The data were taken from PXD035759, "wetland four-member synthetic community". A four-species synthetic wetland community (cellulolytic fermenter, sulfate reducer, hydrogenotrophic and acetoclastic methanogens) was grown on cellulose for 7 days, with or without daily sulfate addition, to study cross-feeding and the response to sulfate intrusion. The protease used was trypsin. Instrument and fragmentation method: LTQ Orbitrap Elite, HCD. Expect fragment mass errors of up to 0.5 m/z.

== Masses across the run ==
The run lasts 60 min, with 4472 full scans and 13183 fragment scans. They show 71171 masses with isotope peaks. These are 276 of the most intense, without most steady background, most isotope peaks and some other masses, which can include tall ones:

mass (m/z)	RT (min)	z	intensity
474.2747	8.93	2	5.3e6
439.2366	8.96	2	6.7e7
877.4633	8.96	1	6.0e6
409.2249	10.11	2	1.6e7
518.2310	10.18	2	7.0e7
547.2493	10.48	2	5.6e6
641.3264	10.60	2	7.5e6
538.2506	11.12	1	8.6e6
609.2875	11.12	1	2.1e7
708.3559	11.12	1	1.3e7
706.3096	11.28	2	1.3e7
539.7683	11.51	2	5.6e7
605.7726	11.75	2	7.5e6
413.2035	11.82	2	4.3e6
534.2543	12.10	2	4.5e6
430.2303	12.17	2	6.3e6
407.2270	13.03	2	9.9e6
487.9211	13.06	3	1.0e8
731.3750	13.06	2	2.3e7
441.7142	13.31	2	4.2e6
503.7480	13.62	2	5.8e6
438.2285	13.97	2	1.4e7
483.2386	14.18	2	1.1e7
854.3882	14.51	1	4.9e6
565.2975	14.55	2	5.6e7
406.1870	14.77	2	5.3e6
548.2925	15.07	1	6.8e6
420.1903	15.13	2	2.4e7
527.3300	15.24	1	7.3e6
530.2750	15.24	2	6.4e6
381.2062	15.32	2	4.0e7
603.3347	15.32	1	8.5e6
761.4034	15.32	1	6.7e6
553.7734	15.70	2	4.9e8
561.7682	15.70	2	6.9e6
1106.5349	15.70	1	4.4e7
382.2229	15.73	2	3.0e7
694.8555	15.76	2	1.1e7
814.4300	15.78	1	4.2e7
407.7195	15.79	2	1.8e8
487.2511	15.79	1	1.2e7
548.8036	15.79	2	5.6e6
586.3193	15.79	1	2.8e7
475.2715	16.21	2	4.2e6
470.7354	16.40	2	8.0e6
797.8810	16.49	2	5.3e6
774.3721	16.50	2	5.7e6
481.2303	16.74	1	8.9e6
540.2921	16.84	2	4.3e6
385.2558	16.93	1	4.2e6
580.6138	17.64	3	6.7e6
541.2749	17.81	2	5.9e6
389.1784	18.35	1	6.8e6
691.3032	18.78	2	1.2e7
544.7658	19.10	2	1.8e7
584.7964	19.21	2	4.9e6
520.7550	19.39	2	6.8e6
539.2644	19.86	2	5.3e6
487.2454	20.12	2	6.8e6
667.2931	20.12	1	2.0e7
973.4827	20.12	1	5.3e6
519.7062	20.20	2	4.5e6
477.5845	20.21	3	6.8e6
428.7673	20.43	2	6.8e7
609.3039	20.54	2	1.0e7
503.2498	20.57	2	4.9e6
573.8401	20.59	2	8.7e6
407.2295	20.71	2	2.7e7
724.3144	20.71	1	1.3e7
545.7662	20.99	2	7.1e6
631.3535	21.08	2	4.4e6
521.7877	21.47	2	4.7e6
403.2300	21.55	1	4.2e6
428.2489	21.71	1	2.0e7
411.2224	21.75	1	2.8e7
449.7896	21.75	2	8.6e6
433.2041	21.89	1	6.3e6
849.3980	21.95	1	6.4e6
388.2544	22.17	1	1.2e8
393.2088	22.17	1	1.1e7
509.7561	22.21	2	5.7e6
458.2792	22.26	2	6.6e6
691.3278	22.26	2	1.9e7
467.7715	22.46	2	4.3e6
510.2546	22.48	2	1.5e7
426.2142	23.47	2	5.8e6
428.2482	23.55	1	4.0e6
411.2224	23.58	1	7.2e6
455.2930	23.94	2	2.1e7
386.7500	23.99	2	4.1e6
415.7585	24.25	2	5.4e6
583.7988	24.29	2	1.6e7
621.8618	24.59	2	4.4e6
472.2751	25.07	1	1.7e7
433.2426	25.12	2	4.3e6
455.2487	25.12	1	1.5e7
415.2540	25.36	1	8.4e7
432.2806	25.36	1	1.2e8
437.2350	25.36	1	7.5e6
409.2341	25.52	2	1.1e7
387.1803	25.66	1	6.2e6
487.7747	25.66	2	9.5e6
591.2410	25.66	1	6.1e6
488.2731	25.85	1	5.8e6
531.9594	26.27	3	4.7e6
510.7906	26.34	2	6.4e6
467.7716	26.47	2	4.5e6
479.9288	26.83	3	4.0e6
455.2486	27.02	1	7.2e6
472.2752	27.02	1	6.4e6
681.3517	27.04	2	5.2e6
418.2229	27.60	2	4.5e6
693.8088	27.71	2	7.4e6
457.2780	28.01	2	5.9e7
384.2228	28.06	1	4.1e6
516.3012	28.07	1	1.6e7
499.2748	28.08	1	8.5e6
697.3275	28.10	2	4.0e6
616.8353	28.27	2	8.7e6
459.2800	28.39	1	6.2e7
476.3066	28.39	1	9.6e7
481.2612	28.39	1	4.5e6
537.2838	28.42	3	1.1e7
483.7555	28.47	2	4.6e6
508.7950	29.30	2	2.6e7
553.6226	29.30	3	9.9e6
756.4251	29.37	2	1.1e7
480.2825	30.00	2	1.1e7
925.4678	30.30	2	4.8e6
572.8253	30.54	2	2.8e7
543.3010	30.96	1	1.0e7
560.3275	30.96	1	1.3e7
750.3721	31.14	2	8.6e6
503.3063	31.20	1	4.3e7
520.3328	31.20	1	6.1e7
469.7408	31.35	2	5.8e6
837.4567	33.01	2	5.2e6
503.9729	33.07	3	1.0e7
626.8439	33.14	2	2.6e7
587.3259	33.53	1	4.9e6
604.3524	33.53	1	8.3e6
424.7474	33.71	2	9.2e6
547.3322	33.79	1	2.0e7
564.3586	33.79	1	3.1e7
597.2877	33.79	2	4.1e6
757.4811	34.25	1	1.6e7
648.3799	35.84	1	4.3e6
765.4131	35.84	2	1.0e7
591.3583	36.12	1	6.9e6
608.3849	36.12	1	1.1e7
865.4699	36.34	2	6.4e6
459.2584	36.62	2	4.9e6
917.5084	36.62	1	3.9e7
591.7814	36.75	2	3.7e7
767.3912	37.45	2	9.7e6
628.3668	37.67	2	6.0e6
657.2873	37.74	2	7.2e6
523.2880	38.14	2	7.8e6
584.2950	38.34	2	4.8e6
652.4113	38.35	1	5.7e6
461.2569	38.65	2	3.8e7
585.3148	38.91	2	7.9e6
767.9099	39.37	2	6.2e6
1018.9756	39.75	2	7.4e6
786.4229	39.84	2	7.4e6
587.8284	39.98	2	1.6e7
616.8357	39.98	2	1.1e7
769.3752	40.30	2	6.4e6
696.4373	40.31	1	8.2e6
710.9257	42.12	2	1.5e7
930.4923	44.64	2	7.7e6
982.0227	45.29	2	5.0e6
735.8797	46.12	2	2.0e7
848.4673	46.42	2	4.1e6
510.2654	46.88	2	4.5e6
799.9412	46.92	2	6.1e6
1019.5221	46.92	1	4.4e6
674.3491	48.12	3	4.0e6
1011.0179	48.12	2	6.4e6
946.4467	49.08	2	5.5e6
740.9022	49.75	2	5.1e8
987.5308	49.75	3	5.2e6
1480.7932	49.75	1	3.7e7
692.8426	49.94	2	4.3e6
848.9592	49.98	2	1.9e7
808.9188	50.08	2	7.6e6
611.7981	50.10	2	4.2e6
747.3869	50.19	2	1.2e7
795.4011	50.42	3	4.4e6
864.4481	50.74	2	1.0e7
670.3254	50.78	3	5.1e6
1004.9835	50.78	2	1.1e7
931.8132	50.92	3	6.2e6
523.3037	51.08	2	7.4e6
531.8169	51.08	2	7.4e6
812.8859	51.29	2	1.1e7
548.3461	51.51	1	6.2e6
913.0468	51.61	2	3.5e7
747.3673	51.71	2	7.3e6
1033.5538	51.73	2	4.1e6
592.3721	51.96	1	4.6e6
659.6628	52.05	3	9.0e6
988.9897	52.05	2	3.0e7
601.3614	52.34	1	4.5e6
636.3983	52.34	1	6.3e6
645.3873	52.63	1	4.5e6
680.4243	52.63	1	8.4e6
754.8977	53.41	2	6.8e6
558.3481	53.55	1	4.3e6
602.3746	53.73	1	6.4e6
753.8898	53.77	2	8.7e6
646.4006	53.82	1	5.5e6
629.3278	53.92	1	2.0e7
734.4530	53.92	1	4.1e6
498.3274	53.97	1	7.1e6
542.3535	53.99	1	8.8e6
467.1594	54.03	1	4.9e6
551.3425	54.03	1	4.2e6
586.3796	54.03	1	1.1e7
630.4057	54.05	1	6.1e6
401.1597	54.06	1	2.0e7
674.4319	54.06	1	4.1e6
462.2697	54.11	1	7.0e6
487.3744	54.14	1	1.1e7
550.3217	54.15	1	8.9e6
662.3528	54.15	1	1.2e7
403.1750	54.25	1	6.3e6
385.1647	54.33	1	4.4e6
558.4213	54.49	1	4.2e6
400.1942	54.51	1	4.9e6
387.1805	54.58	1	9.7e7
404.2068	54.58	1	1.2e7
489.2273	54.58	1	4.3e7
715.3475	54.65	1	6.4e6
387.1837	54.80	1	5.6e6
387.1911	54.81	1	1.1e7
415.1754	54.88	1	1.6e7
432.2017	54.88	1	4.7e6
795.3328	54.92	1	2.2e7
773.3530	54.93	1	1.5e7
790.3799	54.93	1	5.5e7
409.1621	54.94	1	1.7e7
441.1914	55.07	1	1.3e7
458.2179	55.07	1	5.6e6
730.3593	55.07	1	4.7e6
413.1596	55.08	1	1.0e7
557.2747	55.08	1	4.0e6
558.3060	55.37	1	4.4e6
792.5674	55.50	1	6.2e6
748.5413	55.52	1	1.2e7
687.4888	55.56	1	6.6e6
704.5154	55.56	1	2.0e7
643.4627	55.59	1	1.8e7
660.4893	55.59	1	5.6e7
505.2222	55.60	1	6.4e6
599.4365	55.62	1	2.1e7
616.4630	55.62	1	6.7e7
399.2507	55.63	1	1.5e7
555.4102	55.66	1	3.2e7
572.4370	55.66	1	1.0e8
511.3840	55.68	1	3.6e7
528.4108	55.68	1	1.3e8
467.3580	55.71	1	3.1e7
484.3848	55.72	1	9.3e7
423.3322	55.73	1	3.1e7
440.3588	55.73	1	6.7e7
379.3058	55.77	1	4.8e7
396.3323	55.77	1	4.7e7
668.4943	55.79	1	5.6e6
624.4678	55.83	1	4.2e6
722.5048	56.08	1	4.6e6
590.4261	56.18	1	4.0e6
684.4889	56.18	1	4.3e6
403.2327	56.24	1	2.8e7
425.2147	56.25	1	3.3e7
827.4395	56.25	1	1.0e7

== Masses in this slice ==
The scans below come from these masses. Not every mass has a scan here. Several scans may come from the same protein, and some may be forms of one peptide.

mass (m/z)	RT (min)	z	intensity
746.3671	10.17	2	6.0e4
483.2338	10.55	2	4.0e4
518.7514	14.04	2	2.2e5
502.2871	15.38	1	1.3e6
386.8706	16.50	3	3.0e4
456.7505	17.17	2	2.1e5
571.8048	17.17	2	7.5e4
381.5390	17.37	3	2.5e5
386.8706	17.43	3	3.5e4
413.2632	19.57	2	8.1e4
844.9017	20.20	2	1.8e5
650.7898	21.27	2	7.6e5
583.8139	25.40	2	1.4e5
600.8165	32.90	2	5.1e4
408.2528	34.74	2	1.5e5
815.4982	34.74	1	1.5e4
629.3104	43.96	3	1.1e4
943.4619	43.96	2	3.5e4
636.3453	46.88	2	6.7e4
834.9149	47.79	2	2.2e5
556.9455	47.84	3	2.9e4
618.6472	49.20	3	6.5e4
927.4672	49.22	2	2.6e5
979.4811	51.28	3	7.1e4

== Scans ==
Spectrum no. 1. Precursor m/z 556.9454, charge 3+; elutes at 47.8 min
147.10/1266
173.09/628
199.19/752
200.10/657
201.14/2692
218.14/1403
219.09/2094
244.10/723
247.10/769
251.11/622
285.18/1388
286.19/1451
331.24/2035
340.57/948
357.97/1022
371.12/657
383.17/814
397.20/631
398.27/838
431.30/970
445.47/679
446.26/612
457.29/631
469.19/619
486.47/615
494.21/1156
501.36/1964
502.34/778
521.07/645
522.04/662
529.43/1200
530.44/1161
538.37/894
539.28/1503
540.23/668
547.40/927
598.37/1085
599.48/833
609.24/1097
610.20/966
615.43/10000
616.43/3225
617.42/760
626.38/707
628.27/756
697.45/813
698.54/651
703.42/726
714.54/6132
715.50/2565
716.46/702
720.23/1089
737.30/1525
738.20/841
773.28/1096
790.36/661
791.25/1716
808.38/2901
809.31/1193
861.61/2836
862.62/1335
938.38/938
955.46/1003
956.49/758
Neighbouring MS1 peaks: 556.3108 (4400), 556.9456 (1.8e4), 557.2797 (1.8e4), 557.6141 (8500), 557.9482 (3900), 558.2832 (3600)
First choice: YSNEDAGAFVNGLLAK
Probability correct: 99%
Identified fragments:
* 147.10 = y1
* 201.14 = y2-NH3
* 218.14 = y2
* 251.11 = b2
* 331.24 = y3
* 357.97 = y7^2+
* 431.30 = y8^2+
* 469.19 = b9-H2O^2+
* 494.21 = b4
* 501.36 = y5
* 502.34 = y5 13C
* 598.37 = y6-NH3
* 609.24 = b5
* 615.43 = y6
* 616.43 = y6 13C
* 697.45 = y7-NH3
* 714.54 = y7
* 715.50 = y7 13C
* 720.23 = b7-NH3
* 737.30 = b7
* 738.20 = b7 13C
* 790.36 = b8-H2O
* 808.38 = b8
* 809.31 = b8 13C
* 861.61 = y8
* 862.62 = y8 13C
* 938.38 = b9-NH3
* 955.46 = b9
* 956.49 = b9 13C

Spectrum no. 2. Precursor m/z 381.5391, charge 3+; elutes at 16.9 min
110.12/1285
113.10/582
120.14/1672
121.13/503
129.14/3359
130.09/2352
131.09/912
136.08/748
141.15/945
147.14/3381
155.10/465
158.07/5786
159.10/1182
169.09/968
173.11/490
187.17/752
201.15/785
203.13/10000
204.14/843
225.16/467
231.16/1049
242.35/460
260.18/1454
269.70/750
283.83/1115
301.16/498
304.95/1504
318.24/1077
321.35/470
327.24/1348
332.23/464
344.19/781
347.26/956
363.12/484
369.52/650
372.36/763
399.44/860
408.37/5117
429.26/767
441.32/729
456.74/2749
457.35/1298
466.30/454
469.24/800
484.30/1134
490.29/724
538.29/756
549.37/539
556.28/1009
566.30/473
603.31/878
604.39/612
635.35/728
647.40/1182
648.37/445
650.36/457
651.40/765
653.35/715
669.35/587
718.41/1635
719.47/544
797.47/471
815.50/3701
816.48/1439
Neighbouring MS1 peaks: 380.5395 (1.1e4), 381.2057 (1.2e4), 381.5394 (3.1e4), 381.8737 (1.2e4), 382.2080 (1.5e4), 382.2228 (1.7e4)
First choice: MVPPAYHSIK
Probability correct: 99%
Identified fragments:
* 110.12 = imm H
* 129.14 = y1-H2O
* 136.08 = imm Y
* 147.14 = y1
* 203.13 = a2
* 231.16 = b2
* 260.18 = y2
* 304.95 = y8^3+
* 347.26 = y3
* 408.37 = y7^2+
* 456.74 = y8^2+
* 466.30 = y4-H2O
* 484.30 = y4
* 647.40 = y5
* 648.37 = y5 13C
* 718.41 = y6
* 719.47 = y6 13C
* 797.47 = y7-H2O
* 815.50 = y7
* 816.48 = y7 13C

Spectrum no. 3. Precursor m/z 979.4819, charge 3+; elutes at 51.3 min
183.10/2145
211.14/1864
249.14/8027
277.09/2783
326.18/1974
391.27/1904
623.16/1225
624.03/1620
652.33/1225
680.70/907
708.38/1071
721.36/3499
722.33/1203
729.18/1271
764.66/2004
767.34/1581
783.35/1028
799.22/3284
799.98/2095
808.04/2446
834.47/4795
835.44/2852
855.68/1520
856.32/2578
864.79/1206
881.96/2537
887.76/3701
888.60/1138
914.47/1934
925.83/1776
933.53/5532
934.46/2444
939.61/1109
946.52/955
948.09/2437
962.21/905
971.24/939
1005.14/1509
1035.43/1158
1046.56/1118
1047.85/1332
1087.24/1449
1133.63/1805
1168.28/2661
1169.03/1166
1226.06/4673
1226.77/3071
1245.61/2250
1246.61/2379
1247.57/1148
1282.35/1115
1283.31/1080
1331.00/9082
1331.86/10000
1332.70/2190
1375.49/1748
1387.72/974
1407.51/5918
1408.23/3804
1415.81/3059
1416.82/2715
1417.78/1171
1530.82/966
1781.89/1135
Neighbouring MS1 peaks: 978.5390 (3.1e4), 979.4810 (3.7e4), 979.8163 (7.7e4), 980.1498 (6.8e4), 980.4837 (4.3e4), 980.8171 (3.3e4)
First choice: YLPLDYYDIHLDPNASIVLNTDSER
Probability correct: 99%
Identified fragments:
* 249.14 = a2
* 277.09 = b2
* 391.27 = y3
* 708.38 = y13^2+
* 721.36 = y6
* 722.33 = y6 13C
* 834.47 = y7
* 835.44 = y7 13C
* 887.76 = y23^3+
* 933.53 = y8
* 934.46 = y8 13C
* 1005.14 = y18^2+
* 1046.56 = y9
* 1133.63 = y10
* 1168.28 = y20^2+
* 1226.06 = y21^2+
* 1282.35 = y22^2+
* 1331.00 = y23^2+
* 1415.81 = y13
* 1416.82 = y13 13C
* 1530.82 = y14

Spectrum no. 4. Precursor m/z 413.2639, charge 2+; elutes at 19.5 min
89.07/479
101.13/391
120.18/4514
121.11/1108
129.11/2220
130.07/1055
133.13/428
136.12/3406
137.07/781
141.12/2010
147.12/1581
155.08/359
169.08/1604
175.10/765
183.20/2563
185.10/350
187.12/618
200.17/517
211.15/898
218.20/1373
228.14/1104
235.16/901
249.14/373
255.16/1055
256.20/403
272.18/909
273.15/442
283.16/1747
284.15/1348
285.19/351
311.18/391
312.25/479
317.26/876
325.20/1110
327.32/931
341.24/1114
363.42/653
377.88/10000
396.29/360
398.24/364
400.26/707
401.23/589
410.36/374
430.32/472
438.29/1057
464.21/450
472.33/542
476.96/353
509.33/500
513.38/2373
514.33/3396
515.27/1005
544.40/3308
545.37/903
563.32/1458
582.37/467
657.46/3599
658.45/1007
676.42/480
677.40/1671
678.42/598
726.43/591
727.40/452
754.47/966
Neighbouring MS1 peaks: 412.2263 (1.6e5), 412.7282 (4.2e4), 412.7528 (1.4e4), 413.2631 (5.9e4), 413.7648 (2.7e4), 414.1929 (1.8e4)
First choice: APINLVAK
Probability correct: 99%
Identified fragments:
* 129.11 = y1-H2O
* 141.12 = a2
* 147.12 = y1
* 169.08 = b2
* 200.17 = y2-H2O
* 218.20 = y2
* 317.26 = y3
* 377.88 = y7^2+
* 396.29 = b4
* 430.32 = y4
* 509.33 = b5
* 544.40 = y5
* 545.37 = y5 13C
* 657.46 = y6
* 658.45 = y6 13C
* 754.47 = y7

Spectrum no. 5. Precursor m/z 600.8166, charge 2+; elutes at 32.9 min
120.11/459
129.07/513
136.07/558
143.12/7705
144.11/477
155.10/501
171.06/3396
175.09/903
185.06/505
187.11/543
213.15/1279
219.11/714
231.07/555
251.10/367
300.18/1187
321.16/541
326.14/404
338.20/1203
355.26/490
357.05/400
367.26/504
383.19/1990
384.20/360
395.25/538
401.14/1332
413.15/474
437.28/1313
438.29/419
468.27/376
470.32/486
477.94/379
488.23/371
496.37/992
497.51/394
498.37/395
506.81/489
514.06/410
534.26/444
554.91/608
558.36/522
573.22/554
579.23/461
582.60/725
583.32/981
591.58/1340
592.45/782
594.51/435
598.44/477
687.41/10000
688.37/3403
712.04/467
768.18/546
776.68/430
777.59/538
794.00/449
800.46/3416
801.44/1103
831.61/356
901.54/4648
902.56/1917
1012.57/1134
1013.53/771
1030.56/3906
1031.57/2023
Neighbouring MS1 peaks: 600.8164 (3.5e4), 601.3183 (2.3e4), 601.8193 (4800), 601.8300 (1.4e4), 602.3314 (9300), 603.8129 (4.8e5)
First choice: GIETISYVYR
Probability correct: 99%
Identified fragments:
* 136.07 = imm Y
* 143.12 = a2
* 171.06 = b2
* 175.09 = y1
* 300.18 = b3
* 321.16 = y2-NH3
* 338.20 = y2
* 383.19 = b4-H2O
* 401.14 = b4
* 437.28 = y3
* 438.29 = y3 13C
* 496.37 = b5-H2O
* 497.51 = b5-H2O 13C
* 583.32 = b6-H2O or y4-NH3
* 687.41 = y5
* 688.37 = y5 13C
* 800.46 = y6
* 801.44 = y6 13C
* 901.54 = y7
* 902.56 = y7 13C
* 1012.57 = y8-H2O
* 1030.56 = y8
* 1031.57 = y8 13C

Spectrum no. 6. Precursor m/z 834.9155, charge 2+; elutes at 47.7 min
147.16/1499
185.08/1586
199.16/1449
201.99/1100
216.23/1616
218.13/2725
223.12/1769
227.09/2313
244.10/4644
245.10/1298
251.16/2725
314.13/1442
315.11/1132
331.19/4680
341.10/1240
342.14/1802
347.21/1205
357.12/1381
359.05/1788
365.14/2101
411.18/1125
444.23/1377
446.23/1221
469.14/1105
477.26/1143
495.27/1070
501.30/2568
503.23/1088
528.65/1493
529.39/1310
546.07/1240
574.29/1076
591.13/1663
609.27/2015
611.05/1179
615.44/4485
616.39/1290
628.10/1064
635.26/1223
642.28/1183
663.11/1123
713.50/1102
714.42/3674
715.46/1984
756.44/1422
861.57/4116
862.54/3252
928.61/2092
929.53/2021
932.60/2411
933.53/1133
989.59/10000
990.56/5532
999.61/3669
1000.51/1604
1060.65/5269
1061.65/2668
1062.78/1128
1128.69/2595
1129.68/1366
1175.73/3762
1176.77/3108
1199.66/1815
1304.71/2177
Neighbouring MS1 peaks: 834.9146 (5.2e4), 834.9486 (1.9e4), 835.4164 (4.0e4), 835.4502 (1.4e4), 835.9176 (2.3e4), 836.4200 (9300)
Same neutral mass as scan 1, in a different charge state and at about the same time. Shared peaks include scan 1's b5, y1, y2, y3, y5, y6, y7 and y8.
First choice: YSNEDAGAFVNGLLAK
Probability correct: 99%
Identified fragments:
* 147.16 = y1
* 218.13 = y2
* 223.12 = a2
* 251.16 = b2
* 331.19 = y3
* 347.21 = b3-H2O
* 365.14 = b3
* 444.23 = y4
* 477.26 = b4-NH3
* 495.27 = y10^2+
* 501.30 = y5
* 591.13 = b5-H2O
* 609.27 = b5
* 615.44 = y6
* 616.39 = y6 13C
* 714.42 = y7
* 715.46 = y7 13C
* 861.57 = y8
* 932.60 = y9
* 933.53 = y9 13C
* 989.59 = y10
* 990.56 = y10 13C
* 1060.65 = y11
* 1061.65 = y11 13C
* 1175.73 = y12
* 1176.77 = y12 13C
* 1304.71 = y13

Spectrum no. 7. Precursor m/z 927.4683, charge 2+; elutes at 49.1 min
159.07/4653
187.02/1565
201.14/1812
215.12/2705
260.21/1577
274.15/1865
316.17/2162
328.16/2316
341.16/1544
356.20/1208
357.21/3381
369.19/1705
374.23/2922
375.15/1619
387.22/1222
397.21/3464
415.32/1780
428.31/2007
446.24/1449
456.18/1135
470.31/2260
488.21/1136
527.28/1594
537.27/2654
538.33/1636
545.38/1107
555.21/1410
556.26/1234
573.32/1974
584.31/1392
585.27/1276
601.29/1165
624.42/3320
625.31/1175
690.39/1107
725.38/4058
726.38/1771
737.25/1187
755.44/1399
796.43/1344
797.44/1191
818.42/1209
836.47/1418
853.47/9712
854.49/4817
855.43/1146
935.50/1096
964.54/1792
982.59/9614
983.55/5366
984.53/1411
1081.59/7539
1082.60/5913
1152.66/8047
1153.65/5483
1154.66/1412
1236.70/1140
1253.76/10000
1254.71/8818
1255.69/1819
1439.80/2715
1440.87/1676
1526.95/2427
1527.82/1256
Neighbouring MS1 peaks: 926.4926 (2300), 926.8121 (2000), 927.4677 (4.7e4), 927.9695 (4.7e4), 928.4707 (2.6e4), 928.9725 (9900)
First choice: VDLSWTAVEGATSYNIK
Probability correct: 99%
Identified fragments:
* 159.07 = imm W
* 187.02 = a2
* 215.12 = b2
* 260.21 = y2
* 328.16 = b3
* 356.20 = y3-H2O
* 357.21 = y3-NH3
* 374.23 = y3
* 387.22 = a4
* 397.21 = b4-H2O
* 415.32 = b4
* 537.27 = y4
* 573.32 = a5
* 601.29 = b5
* 624.42 = y5
* 625.31 = y5 13C
* 725.38 = y6
* 726.38 = y6 13C
* 755.44 = b7-H2O
* 796.43 = y7
* 836.47 = y8-NH3
* 853.47 = y8
* 854.49 = y8 13C
* 964.54 = y9-H2O
* 982.59 = y9
* 983.55 = y9 13C
* 1081.59 = y10
* 1082.60 = y10 13C
* 1152.66 = y11
* 1153.65 = y11 13C
* 1236.70 = y12-NH3
* 1253.76 = y12
* 1254.71 = y12 13C
* 1439.80 = y13
* 1440.87 = y13 13C
* 1526.95 = y14
* 1527.82 = y14 13C

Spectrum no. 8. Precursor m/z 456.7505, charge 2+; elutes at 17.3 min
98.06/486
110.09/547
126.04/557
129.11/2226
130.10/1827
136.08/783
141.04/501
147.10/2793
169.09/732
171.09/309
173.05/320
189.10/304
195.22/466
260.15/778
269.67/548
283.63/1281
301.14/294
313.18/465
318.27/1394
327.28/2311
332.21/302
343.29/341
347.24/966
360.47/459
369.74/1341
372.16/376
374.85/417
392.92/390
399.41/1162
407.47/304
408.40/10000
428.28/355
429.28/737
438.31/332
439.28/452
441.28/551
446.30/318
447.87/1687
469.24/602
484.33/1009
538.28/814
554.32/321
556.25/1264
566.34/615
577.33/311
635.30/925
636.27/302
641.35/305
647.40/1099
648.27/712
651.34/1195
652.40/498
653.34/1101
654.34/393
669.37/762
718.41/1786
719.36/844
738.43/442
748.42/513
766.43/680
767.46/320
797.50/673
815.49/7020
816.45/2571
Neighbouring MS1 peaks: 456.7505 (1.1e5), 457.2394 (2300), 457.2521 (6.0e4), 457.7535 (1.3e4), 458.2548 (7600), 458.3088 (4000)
Relative to scan 2, the neutral mass is about 230.11 Da lighter. Recurring here: that scan's y1, y2, y3, y4, y5, y6, y7 and y7^2+.
First choice: PPAYHSIK
Probability correct: 99%
Identified fragments:
* 110.09 = imm H
* 129.11 = y1-H2O
* 136.08 = imm Y
* 147.10 = y1
* 195.22 = b2
* 260.15 = y2
* 283.63 = b5^2+
* 327.28 = b6^2+
* 347.24 = y3
* 399.41 = y7-H2O^2+
* 408.40 = y7^2+
* 429.28 = b4
* 447.87 = prec-H2O^2+
* 484.33 = y4
* 538.28 = a5
* 566.34 = b5
* 635.30 = b6-H2O
* 636.27 = b6-H2O 13C
* 647.40 = y5
* 653.34 = b6
* 654.34 = b6 13C
* 718.41 = y6
* 719.36 = y6 13C
* 738.43 = a7
* 748.42 = b7-H2O
* 766.43 = b7
* 767.46 = b7 13C
* 797.50 = y7-H2O
* 815.49 = y7
* 816.45 = y7 13C

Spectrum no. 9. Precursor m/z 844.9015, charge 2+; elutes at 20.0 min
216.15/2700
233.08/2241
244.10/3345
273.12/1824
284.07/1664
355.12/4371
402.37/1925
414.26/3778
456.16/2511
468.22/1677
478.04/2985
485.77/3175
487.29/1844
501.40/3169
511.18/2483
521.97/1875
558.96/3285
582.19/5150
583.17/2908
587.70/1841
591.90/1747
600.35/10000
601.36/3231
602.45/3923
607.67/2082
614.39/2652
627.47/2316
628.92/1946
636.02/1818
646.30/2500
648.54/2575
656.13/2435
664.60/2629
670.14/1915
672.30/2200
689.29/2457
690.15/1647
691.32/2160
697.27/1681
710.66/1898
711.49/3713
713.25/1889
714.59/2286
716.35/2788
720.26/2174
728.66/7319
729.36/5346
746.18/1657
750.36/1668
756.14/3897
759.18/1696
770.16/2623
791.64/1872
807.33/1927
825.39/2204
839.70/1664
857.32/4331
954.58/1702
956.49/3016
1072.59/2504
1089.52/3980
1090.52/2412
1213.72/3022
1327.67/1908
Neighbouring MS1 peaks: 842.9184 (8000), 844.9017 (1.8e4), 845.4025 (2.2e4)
First choice: VSKGDLPQETSANEVD
Probability correct: 99%
Identified fragments:
* 233.08 = y2
* 355.12 = b4-NH3
* 487.29 = b5
* 600.35 = b6
* 601.36 = b6 13C
* 664.60 = b13^2+
* 697.27 = b7
* 807.33 = b8-H2O
* 825.39 = b8
* 954.58 = b9
* 1089.52 = y10
* 1090.52 = y10 13C
* 1213.72 = b12
* 1327.67 = b13

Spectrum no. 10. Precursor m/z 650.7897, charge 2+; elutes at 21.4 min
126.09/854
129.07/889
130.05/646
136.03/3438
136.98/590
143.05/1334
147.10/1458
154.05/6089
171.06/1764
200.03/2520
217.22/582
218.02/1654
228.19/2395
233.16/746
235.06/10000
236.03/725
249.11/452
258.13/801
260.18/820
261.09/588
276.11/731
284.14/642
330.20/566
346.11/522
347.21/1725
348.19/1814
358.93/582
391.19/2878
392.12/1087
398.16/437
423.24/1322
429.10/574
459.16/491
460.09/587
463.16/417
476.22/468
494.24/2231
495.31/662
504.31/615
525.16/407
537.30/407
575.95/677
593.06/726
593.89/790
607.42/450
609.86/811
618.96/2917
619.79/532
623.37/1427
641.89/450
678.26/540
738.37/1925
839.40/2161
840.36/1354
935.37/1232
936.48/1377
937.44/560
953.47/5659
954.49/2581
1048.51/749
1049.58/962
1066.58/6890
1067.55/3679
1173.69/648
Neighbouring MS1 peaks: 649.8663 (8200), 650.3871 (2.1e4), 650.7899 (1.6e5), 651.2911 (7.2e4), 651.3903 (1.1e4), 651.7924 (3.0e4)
First choice: SM[Oxidation]INTDEFAEK
Probability correct: 99%
Identified fragments:
* 129.07 = y1-H2O
* 147.10 = y1
* 217.22 = b2-H2O
* 235.06 = b2
* 258.13 = y2-H2O
* 276.11 = y2
* 347.21 = y3
* 348.19 = b3
* 476.22 = y4-H2O
* 494.24 = y4
* 495.31 = y4 13C
* 607.42 = y10^2+
* 623.37 = y5
* 641.89 = prec-H2O^2+
* 678.26 = b6
* 738.37 = y6
* 839.40 = y7
* 840.36 = y7 13C
* 935.37 = y8-H2O
* 936.48 = b8-H2O or y8-NH3
* 953.47 = y8
* 1048.51 = y9-H2O
* 1049.58 = y9-NH3
* 1066.58 = y9
* 1067.55 = y9 13C

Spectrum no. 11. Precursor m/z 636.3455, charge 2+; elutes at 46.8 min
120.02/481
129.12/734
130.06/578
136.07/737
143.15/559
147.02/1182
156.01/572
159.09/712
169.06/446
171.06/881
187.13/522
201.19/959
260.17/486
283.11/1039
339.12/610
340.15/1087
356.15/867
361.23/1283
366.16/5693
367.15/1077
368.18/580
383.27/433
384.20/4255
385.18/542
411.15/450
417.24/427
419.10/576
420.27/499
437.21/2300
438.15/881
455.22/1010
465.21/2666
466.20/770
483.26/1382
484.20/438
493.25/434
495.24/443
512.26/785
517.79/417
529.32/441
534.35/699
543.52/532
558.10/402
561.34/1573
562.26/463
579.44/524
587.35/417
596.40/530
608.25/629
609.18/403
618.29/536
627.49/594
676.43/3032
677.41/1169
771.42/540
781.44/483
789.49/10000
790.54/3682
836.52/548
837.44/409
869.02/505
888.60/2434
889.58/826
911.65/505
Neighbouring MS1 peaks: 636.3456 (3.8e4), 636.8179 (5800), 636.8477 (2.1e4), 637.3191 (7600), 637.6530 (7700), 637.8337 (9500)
First choice: [Gln->pyro-Glu]-QGNTVLDSITIK
Probability correct: 99%
Identified fragments:
* 129.12 = y1-H2O
* 147.02 = y1
* 169.06 = b2
* 260.17 = y2
* 283.11 = b3
* 356.15 = a4
* 361.23 = y3
* 366.16 = b4-H2O
* 384.20 = b4
* 385.18 = b4 13C
* 455.22 = a5
* 465.21 = b5-H2O
* 483.26 = b5
* 484.20 = b5 13C
* 561.34 = y5
* 562.26 = y5 13C
* 596.40 = b6
* 676.43 = y6
* 677.41 = y6 13C
* 771.42 = y7-H2O
* 781.44 = b8-NH3
* 789.49 = y7
* 790.54 = y7 13C
* 888.60 = y8
* 889.58 = y8 13C

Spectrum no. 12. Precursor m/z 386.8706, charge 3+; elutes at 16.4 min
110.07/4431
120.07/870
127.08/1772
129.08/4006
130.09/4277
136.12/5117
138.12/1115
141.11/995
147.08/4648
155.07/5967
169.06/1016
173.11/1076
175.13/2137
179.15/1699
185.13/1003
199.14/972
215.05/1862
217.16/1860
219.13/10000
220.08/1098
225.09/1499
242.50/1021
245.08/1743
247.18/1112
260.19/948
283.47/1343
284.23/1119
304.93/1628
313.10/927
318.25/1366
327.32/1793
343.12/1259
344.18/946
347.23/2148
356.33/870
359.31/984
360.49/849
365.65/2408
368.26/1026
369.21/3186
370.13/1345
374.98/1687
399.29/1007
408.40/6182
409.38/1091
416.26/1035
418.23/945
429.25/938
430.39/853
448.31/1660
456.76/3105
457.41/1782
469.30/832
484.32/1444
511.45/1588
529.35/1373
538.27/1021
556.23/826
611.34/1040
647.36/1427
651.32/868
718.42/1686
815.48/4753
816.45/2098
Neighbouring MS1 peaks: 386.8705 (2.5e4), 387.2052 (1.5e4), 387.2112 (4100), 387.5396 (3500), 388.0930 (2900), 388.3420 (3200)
Against scan 2, this peptide measures about 15.99 Da heavier. Shared peaks include that scan's y2, y3, y4, y5, y6, y7, y7^2+ and y8^2+. Shifted by that mass: scan 2's b2 to 247.18.
First choice: M[Oxidation]VPPAYHSIK
Probability correct: 99%
Identified fragments:
* 110.07 = imm H
* 120.07 = a1
* 129.08 = y1-H2O
* 136.12 = imm Y
* 147.08 = y1
* 219.13 = a2
* 247.18 = b2
* 260.19 = y2
* 347.23 = y3
* 408.40 = y7^2+
* 456.76 = y8^2+
* 484.32 = y4
* 647.36 = y5
* 718.42 = y6
* 815.48 = y7
* 816.45 = y7 13C

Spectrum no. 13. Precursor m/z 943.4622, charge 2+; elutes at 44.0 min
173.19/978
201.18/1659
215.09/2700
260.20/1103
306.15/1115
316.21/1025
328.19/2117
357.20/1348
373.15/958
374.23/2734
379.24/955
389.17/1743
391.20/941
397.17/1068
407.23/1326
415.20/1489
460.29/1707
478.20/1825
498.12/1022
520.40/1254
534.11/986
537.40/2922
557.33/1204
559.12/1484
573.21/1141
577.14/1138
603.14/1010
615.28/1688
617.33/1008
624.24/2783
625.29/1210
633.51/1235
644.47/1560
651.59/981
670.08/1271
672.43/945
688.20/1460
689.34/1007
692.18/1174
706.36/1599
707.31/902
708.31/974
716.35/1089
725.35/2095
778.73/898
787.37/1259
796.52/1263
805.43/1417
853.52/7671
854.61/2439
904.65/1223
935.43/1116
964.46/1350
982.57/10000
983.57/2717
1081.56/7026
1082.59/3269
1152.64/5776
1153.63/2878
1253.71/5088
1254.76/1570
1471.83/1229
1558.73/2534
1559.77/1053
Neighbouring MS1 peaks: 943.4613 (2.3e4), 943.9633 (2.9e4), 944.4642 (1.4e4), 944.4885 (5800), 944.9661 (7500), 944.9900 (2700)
Compared with scan 7, this peptide measures about 31.99 Da heavier. Shared peaks include that scan's y5, y6, y7, y8, y9, y10, y11 and y12. Shifted by that mass: that scan's y13 to 1471.83, y14 to 1558.73.
First choice: VDLSW[Dioxidation]TAVEGATSYNIK
Probability correct: 90%
Identified fragments:
* 215.09 = b2
* 260.20 = y2
* 328.19 = b3
* 357.20 = y3-NH3
* 374.23 = y3
* 397.17 = b4-H2O
* 415.20 = b4
* 537.40 = y4
* 615.28 = b5-H2O
* 624.24 = y5
* 625.29 = y5 13C
* 706.36 = a6
* 708.31 = y6-NH3
* 716.35 = b6-H2O
* 725.35 = y6
* 787.37 = b7-H2O
* 796.52 = y7
* 805.43 = b7
* 853.52 = y8
* 854.61 = y8 13C
* 964.46 = y9-H2O
* 982.57 = y9
* 983.57 = y9 13C
* 1081.56 = y10
* 1082.59 = y10 13C
* 1152.64 = y11
* 1153.63 = y11 13C
* 1253.71 = y12
* 1254.76 = y12 13C
* 1471.83 = y13
* 1558.73 = y14
* 1559.77 = y14 13C

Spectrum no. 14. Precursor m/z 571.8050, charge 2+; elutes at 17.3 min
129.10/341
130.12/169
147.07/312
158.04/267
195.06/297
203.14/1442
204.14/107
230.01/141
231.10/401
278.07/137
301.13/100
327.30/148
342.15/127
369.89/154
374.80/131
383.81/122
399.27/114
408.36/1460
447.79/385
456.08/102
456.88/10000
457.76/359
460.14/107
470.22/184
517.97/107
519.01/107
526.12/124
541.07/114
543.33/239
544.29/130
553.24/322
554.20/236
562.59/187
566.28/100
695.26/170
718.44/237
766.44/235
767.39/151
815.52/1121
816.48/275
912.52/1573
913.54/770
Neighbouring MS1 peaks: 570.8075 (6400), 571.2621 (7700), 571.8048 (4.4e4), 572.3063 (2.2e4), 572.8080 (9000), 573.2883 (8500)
The same neutral mass as scan 2, at another charge and at about the same time. Recurring here: that scan's b2, y1, y6, y7, y7^2+ and y8^2+.
First choice: MVPPAYHSIK
Probability correct: 90%
Identified fragments:
* 129.10 = y1-H2O
* 147.07 = y1
* 203.14 = a2
* 231.10 = b2
* 408.36 = y7^2+
* 447.79 = y8-H2O^2+
* 456.88 = y8^2+
* 718.44 = y6
* 815.52 = y7
* 816.48 = y7 13C
* 912.52 = y8
* 913.54 = y8 13C

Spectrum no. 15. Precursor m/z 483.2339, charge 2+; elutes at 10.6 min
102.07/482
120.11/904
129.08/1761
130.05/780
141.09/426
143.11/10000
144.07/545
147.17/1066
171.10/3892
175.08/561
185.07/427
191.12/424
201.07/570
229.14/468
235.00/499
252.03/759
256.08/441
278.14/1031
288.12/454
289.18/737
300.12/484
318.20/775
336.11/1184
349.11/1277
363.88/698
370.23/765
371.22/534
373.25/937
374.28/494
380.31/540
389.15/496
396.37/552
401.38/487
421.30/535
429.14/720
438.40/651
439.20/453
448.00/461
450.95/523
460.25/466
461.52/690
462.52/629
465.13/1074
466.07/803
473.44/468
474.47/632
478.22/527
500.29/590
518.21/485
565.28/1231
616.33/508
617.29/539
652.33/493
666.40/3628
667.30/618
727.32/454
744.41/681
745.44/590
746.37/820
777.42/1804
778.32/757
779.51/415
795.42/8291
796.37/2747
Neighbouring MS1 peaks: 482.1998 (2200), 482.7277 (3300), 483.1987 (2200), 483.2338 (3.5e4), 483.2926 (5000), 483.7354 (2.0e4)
First choice: AVETSEAMK
Probability correct: 99%
Identified fragments:
* 129.08 = y1-H2O
* 143.11 = a2
* 147.17 = y1
* 171.10 = b2
* 278.14 = y2
* 300.12 = b3
* 349.11 = y3
* 373.25 = a4
* 478.22 = y4
* 565.28 = y5
* 617.29 = b6
* 666.40 = y6
* 667.30 = y6 13C
* 777.42 = y7-H2O
* 795.42 = y7
* 796.37 = y7 13C

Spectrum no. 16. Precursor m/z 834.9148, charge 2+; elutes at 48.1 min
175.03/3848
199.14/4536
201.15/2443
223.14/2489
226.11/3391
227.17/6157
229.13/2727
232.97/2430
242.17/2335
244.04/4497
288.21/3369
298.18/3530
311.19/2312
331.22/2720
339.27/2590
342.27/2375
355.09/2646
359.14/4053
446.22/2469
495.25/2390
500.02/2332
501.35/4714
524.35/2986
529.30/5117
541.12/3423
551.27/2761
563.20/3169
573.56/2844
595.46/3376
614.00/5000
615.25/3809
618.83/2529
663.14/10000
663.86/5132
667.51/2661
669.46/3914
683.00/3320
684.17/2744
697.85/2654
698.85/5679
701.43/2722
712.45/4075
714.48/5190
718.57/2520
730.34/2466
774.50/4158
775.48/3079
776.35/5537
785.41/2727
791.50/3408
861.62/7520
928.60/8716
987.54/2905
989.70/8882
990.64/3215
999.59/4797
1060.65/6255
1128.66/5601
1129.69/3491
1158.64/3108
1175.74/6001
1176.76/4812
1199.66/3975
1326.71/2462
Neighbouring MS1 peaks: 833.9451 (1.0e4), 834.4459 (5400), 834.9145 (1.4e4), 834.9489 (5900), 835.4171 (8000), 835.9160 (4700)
The same neutral mass as scan 1, in a different charge state and at about the same time. The peaks in common include that scan's y3, y5, y7 and y8.
First choice: YSNEDAGAFVNGLLAK
Probability correct: 99%
Identified fragments:
* 201.15 = y2-NH3
* 223.14 = a2
* 331.22 = y3
* 495.25 = y10^2+
* 501.35 = y5
* 714.48 = y7
* 861.62 = y8
* 989.70 = y10
* 990.64 = y10 13C
* 1060.65 = y11
* 1175.74 = y12
* 1176.76 = y12 13C

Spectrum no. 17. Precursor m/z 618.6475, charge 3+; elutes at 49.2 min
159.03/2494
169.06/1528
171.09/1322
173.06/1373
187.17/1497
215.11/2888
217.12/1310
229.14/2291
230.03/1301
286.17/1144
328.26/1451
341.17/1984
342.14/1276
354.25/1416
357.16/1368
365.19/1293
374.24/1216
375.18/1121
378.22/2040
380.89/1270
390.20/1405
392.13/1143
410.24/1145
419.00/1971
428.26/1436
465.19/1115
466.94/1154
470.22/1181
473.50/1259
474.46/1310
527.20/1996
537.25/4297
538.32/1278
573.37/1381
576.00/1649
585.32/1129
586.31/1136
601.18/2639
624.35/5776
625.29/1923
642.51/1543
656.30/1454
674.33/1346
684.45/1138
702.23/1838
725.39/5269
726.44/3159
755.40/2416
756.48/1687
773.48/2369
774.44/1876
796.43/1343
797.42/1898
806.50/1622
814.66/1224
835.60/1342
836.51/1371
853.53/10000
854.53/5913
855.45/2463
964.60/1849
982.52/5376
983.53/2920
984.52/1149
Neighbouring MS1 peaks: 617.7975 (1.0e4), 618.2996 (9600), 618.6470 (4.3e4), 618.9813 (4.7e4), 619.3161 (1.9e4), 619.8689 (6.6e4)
The same neutral mass as scan 7, in a different charge state and at about the same time. The peaks in common include scan 7's b5, y3, y4, y5, y6, y7, y8 and y9.
First choice: VDLSWTAVEGATSYNIK
Probability correct: 99%
Identified fragments:
* 159.03 = imm W
* 187.17 = a2
* 215.11 = b2
* 328.26 = b3
* 374.24 = y3
* 537.25 = y4
* 538.32 = y4 13C
* 601.18 = b5
* 624.35 = y5
* 625.29 = y5 13C
* 702.23 = b6
* 725.39 = y6
* 726.44 = y6 13C
* 773.48 = b7
* 796.43 = y7
* 853.53 = y8
* 982.52 = y9
* 983.53 = y9 13C

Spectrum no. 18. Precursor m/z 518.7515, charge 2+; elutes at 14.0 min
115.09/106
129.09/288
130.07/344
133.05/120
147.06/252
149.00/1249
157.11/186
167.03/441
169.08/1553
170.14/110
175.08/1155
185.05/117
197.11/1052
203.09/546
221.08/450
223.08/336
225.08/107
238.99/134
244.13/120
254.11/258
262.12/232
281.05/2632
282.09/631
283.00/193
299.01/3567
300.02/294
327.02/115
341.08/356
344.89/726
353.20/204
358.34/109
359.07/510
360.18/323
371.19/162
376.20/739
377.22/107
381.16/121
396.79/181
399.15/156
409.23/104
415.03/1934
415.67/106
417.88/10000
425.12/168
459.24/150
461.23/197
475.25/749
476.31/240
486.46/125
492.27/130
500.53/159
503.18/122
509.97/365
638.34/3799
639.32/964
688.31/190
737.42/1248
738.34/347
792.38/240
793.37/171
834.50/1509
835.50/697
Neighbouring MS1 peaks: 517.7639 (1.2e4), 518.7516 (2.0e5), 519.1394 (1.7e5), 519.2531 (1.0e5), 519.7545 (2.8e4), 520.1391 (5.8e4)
First choice: DSPVYVNDK
Probability correct: 99%
Identified fragments:
* 129.09 = y1-H2O
* 130.07 = y1-NH3
* 147.06 = y1
* 175.08 = a2
* 203.09 = b2
* 262.12 = y2
* 376.20 = y3
* 377.22 = y3 13C
* 417.88 = y7^2+
* 475.25 = y4
* 476.31 = y4 13C
* 638.34 = y5
* 639.32 = y5 13C
* 737.42 = y6
* 738.34 = y6 13C
* 834.50 = y7
* 835.50 = y7 13C

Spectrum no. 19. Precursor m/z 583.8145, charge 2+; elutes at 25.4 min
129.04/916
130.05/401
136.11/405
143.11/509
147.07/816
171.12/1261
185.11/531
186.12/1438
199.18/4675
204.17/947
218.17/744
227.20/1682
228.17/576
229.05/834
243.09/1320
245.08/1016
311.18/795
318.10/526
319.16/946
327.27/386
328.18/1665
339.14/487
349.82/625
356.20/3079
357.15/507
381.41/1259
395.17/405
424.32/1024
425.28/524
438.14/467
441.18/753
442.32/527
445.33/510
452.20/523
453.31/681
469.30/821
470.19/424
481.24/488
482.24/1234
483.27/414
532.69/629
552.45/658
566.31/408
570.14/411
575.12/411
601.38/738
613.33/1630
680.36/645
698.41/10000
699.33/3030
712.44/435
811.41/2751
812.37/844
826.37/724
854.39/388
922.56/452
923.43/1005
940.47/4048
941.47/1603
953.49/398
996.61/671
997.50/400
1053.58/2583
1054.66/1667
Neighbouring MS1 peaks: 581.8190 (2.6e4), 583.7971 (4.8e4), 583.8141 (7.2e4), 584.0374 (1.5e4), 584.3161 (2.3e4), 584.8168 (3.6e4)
First choice: LGGQLPGYYAK
Probability correct: 99%
Identified fragments:
* 129.04 = y1-H2O
* 136.11 = imm Y
* 143.11 = a2
* 147.07 = y1
* 171.12 = b2
* 218.17 = y2
* 228.17 = b3
* 328.18 = a4
* 339.14 = b4-NH3
* 349.82 = y6^2+
* 356.20 = b4
* 357.15 = b4 13C
* 381.41 = y3
* 452.20 = b5-NH3
* 469.30 = b5
* 566.31 = b6
* 601.38 = y5
* 680.36 = y6-H2O
* 698.41 = y6
* 699.33 = y6 13C
* 811.41 = y7
* 812.37 = y7 13C
* 922.56 = y8-NH3
* 996.61 = y9
* 997.50 = y9 13C
* 1053.58 = y10
* 1054.66 = y10 13C

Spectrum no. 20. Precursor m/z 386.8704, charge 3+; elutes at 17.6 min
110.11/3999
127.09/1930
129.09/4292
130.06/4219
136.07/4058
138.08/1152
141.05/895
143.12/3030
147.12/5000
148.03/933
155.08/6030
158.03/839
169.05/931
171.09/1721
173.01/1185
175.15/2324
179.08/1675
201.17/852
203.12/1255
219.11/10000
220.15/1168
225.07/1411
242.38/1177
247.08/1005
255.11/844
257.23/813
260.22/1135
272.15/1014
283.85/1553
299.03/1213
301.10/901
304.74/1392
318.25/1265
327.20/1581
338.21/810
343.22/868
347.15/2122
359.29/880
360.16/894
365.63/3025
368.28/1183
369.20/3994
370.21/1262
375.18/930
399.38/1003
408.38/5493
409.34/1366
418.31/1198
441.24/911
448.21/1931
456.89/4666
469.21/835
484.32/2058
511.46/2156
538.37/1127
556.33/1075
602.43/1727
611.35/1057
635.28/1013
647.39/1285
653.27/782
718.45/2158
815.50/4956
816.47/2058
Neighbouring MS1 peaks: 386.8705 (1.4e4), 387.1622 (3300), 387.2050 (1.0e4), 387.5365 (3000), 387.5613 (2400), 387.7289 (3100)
Same precursor as scan 12. The peaks in common include scan 12's y2, y3, y4, y5, y6, y7, y7^2+ and y8^2+.
First choice: M[Oxidation]VPPAYHSIK
Probability correct: 99%
Identified fragments:
* 110.11 = imm H
* 129.09 = y1-H2O
* 136.07 = imm Y
* 147.12 = y1
* 219.11 = a2
* 247.08 = b2
* 260.22 = y2
* 338.21 = b6^2+ or y9^3+
* 347.15 = y3
* 408.38 = y7^2+
* 441.24 = b4
* 456.89 = y8^2+
* 484.32 = y4
* 647.39 = y5
* 718.45 = y6
* 815.50 = y7
* 816.47 = y7 13C

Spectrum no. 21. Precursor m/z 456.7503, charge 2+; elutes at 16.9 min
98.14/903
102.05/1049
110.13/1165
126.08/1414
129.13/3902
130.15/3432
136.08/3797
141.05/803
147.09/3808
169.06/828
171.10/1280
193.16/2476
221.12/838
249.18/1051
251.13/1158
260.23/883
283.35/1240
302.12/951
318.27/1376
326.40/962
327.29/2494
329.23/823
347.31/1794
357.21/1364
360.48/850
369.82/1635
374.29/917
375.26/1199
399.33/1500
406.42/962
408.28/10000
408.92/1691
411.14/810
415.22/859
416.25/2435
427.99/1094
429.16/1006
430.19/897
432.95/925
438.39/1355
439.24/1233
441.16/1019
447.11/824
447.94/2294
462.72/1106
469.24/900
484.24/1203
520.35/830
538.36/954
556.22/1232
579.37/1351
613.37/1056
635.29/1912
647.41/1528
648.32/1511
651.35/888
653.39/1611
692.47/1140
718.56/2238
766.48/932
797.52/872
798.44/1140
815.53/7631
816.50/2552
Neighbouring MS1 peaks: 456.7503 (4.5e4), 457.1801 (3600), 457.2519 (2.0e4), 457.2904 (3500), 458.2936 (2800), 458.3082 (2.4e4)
The same precursor as scan 8 and at about the same time. Recurring here: scan 8's y1, y2, y3, y4, y5, y6, y7 and y7^2+.
First choice: PPAYHSIK
Probability correct: 99%
Identified fragments:
* 110.13 = imm H
* 129.13 = y1-H2O
* 136.08 = imm Y
* 147.09 = y1
* 260.23 = y2
* 347.31 = y3
* 408.28 = y7^2+
* 447.94 = prec-H2O^2+
* 484.24 = y4
* 647.41 = y5
* 653.39 = b6
* 718.56 = y6
* 766.48 = b7
* 797.52 = y7-H2O
* 798.44 = y7-NH3
* 815.53 = y7
* 816.50 = y7 13C

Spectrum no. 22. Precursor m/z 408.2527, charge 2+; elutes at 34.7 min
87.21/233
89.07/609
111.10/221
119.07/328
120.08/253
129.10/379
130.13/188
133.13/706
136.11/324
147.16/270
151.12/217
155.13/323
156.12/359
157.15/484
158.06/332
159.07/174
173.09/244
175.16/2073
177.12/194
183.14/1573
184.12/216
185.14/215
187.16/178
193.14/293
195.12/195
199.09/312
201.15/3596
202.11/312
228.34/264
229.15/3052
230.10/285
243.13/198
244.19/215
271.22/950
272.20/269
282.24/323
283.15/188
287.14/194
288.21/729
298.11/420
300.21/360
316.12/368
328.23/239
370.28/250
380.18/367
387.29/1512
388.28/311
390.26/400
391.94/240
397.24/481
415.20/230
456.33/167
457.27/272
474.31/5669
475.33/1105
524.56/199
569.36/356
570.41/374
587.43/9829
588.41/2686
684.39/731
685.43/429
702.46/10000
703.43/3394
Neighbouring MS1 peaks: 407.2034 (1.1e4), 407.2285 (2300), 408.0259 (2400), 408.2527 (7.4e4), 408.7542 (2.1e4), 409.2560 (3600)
First choice: IDLSVLR
Probability correct: 99%
Identified fragments:
* 157.15 = y1-H2O
* 175.16 = y1
* 201.15 = a2
* 229.15 = b2
* 271.22 = y2-NH3
* 288.21 = y2
* 370.28 = y3-NH3
* 387.29 = y3
* 388.28 = y3 13C
* 456.33 = y4-H2O
* 457.27 = y4-NH3
* 474.31 = y4
* 475.33 = y4 13C
* 569.36 = y5-H2O
* 570.41 = y5-NH3
* 587.43 = y5
* 588.41 = y5 13C
* 684.39 = y6-H2O
* 702.46 = y6
* 703.43 = y6 13C

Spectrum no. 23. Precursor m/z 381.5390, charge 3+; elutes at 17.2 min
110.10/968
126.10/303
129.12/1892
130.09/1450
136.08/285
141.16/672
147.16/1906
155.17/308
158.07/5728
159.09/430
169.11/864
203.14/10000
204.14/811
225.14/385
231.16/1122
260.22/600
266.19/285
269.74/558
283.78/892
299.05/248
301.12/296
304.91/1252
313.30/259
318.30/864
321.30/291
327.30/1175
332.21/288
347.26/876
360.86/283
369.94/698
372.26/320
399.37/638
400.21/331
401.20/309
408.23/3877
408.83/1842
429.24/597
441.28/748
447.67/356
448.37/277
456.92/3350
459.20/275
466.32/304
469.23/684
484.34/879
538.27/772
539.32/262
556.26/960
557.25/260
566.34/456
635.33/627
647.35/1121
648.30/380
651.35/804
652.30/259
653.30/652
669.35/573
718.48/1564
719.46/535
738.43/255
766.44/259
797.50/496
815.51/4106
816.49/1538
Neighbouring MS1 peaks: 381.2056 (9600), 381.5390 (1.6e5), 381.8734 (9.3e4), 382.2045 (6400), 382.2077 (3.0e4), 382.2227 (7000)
Same neutral mass as scan 14, at another charge and at about the same time. Shared peaks include that scan's b2, y1, y6, y7, y7^2+ and y8^2+.
First choice: MVPPAYHSIK
Probability correct: 99%
Identified fragments:
* 110.10 = imm H
* 129.12 = y1-H2O
* 136.08 = imm Y
* 147.16 = y1
* 203.14 = a2
* 231.16 = b2
* 260.22 = y2
* 304.91 = y8^3+
* 347.26 = y3
* 408.23 = y7^2+
* 456.92 = y8^2+
* 466.32 = y4-H2O
* 484.34 = y4
* 647.35 = y5
* 648.30 = y5 13C
* 718.48 = y6
* 719.46 = y6 13C
* 797.50 = y7-H2O
* 815.51 = y7
* 816.49 = y7 13C

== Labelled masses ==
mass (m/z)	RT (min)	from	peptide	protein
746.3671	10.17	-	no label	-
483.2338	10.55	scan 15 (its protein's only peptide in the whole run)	AVETSEAMK	Radical SAM domain protein (B8I5P8) (rests on one peptide)
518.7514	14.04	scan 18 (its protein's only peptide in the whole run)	DSPVYVNDK	Beta-ketoacyl synthase (B8I978) (rests on one peptide)
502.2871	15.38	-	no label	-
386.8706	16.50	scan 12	M[Oxidation]VPPAYHSIK	Pirin domain protein (B8I7I9)
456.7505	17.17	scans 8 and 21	PPAYHSIK	Pirin domain protein (B8I7I9)
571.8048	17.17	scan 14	MVPPAYHSIK	Pirin domain protein (B8I7I9)
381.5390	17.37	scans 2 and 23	MVPPAYHSIK	Pirin domain protein (B8I7I9)
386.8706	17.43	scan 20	M[Oxidation]VPPAYHSIK	Pirin domain protein (B8I7I9)
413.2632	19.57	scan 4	APINLVAK	Cellulosome anchoring protein cohesin region (B8I269)
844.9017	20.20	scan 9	VSKGDLPQETSANEVD	nusB
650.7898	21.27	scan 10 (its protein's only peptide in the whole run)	SM[Oxidation]INTDEFAEK	Septum formation initiator (B8I047) (rests on one peptide)
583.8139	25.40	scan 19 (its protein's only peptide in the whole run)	LGGQLPGYYAK	Uncharacterized protein (B8I110) (rests on one peptide)
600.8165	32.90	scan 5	GIETISYVYR	Pirin domain protein (B8I7I9)
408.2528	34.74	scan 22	IDLSVLR	nusB
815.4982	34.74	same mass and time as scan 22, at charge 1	IDLSVLR	nusB
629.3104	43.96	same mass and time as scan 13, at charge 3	VDLSW[Dioxidation]TAVEGATSYNIK	Cellulosome anchoring protein cohesin region (B8I269)
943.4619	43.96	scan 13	VDLSW[Dioxidation]TAVEGATSYNIK	Cellulosome anchoring protein cohesin region (B8I269)
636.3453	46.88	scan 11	[Gln->pyro-Glu]-QGNTVLDSITIK	Cellulosome anchoring protein cohesin region (B8I269)
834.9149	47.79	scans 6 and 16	YSNEDAGAFVNGLLAK	nusB
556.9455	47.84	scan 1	YSNEDAGAFVNGLLAK	nusB
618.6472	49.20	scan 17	VDLSWTAVEGATSYNIK	Cellulosome anchoring protein cohesin region (B8I269)
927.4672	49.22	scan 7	VDLSWTAVEGATSYNIK	Cellulosome anchoring protein cohesin region (B8I269)
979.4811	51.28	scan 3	YLPLDYYDIHLDPNASIVLNTDSER	Pirin domain protein (B8I7I9)

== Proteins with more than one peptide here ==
- Scans 1, 6, 9, 16 and 22: 3 peptides of Transcription antitermination protein NusB (nusB, B8I3B0). These scans cover residues 78-84 and 112-143 of its 145 residues.
- Scans 2, 3, 5, 8, 12, 14, 20, 21 and 23: 4 peptides of Pirin domain protein (Ccel_2756, B8I7I9). These scans cover residues 62-71, 127-136 and 167-191 of its 279 residues.
- Scans 4, 7, 11, 13 and 17: 3 peptides of Cellulosome anchoring protein cohesin region (Ccel_1543, B8I269). These scans cover residues 189-200, 243-259 and 319-326 of its 782 residues.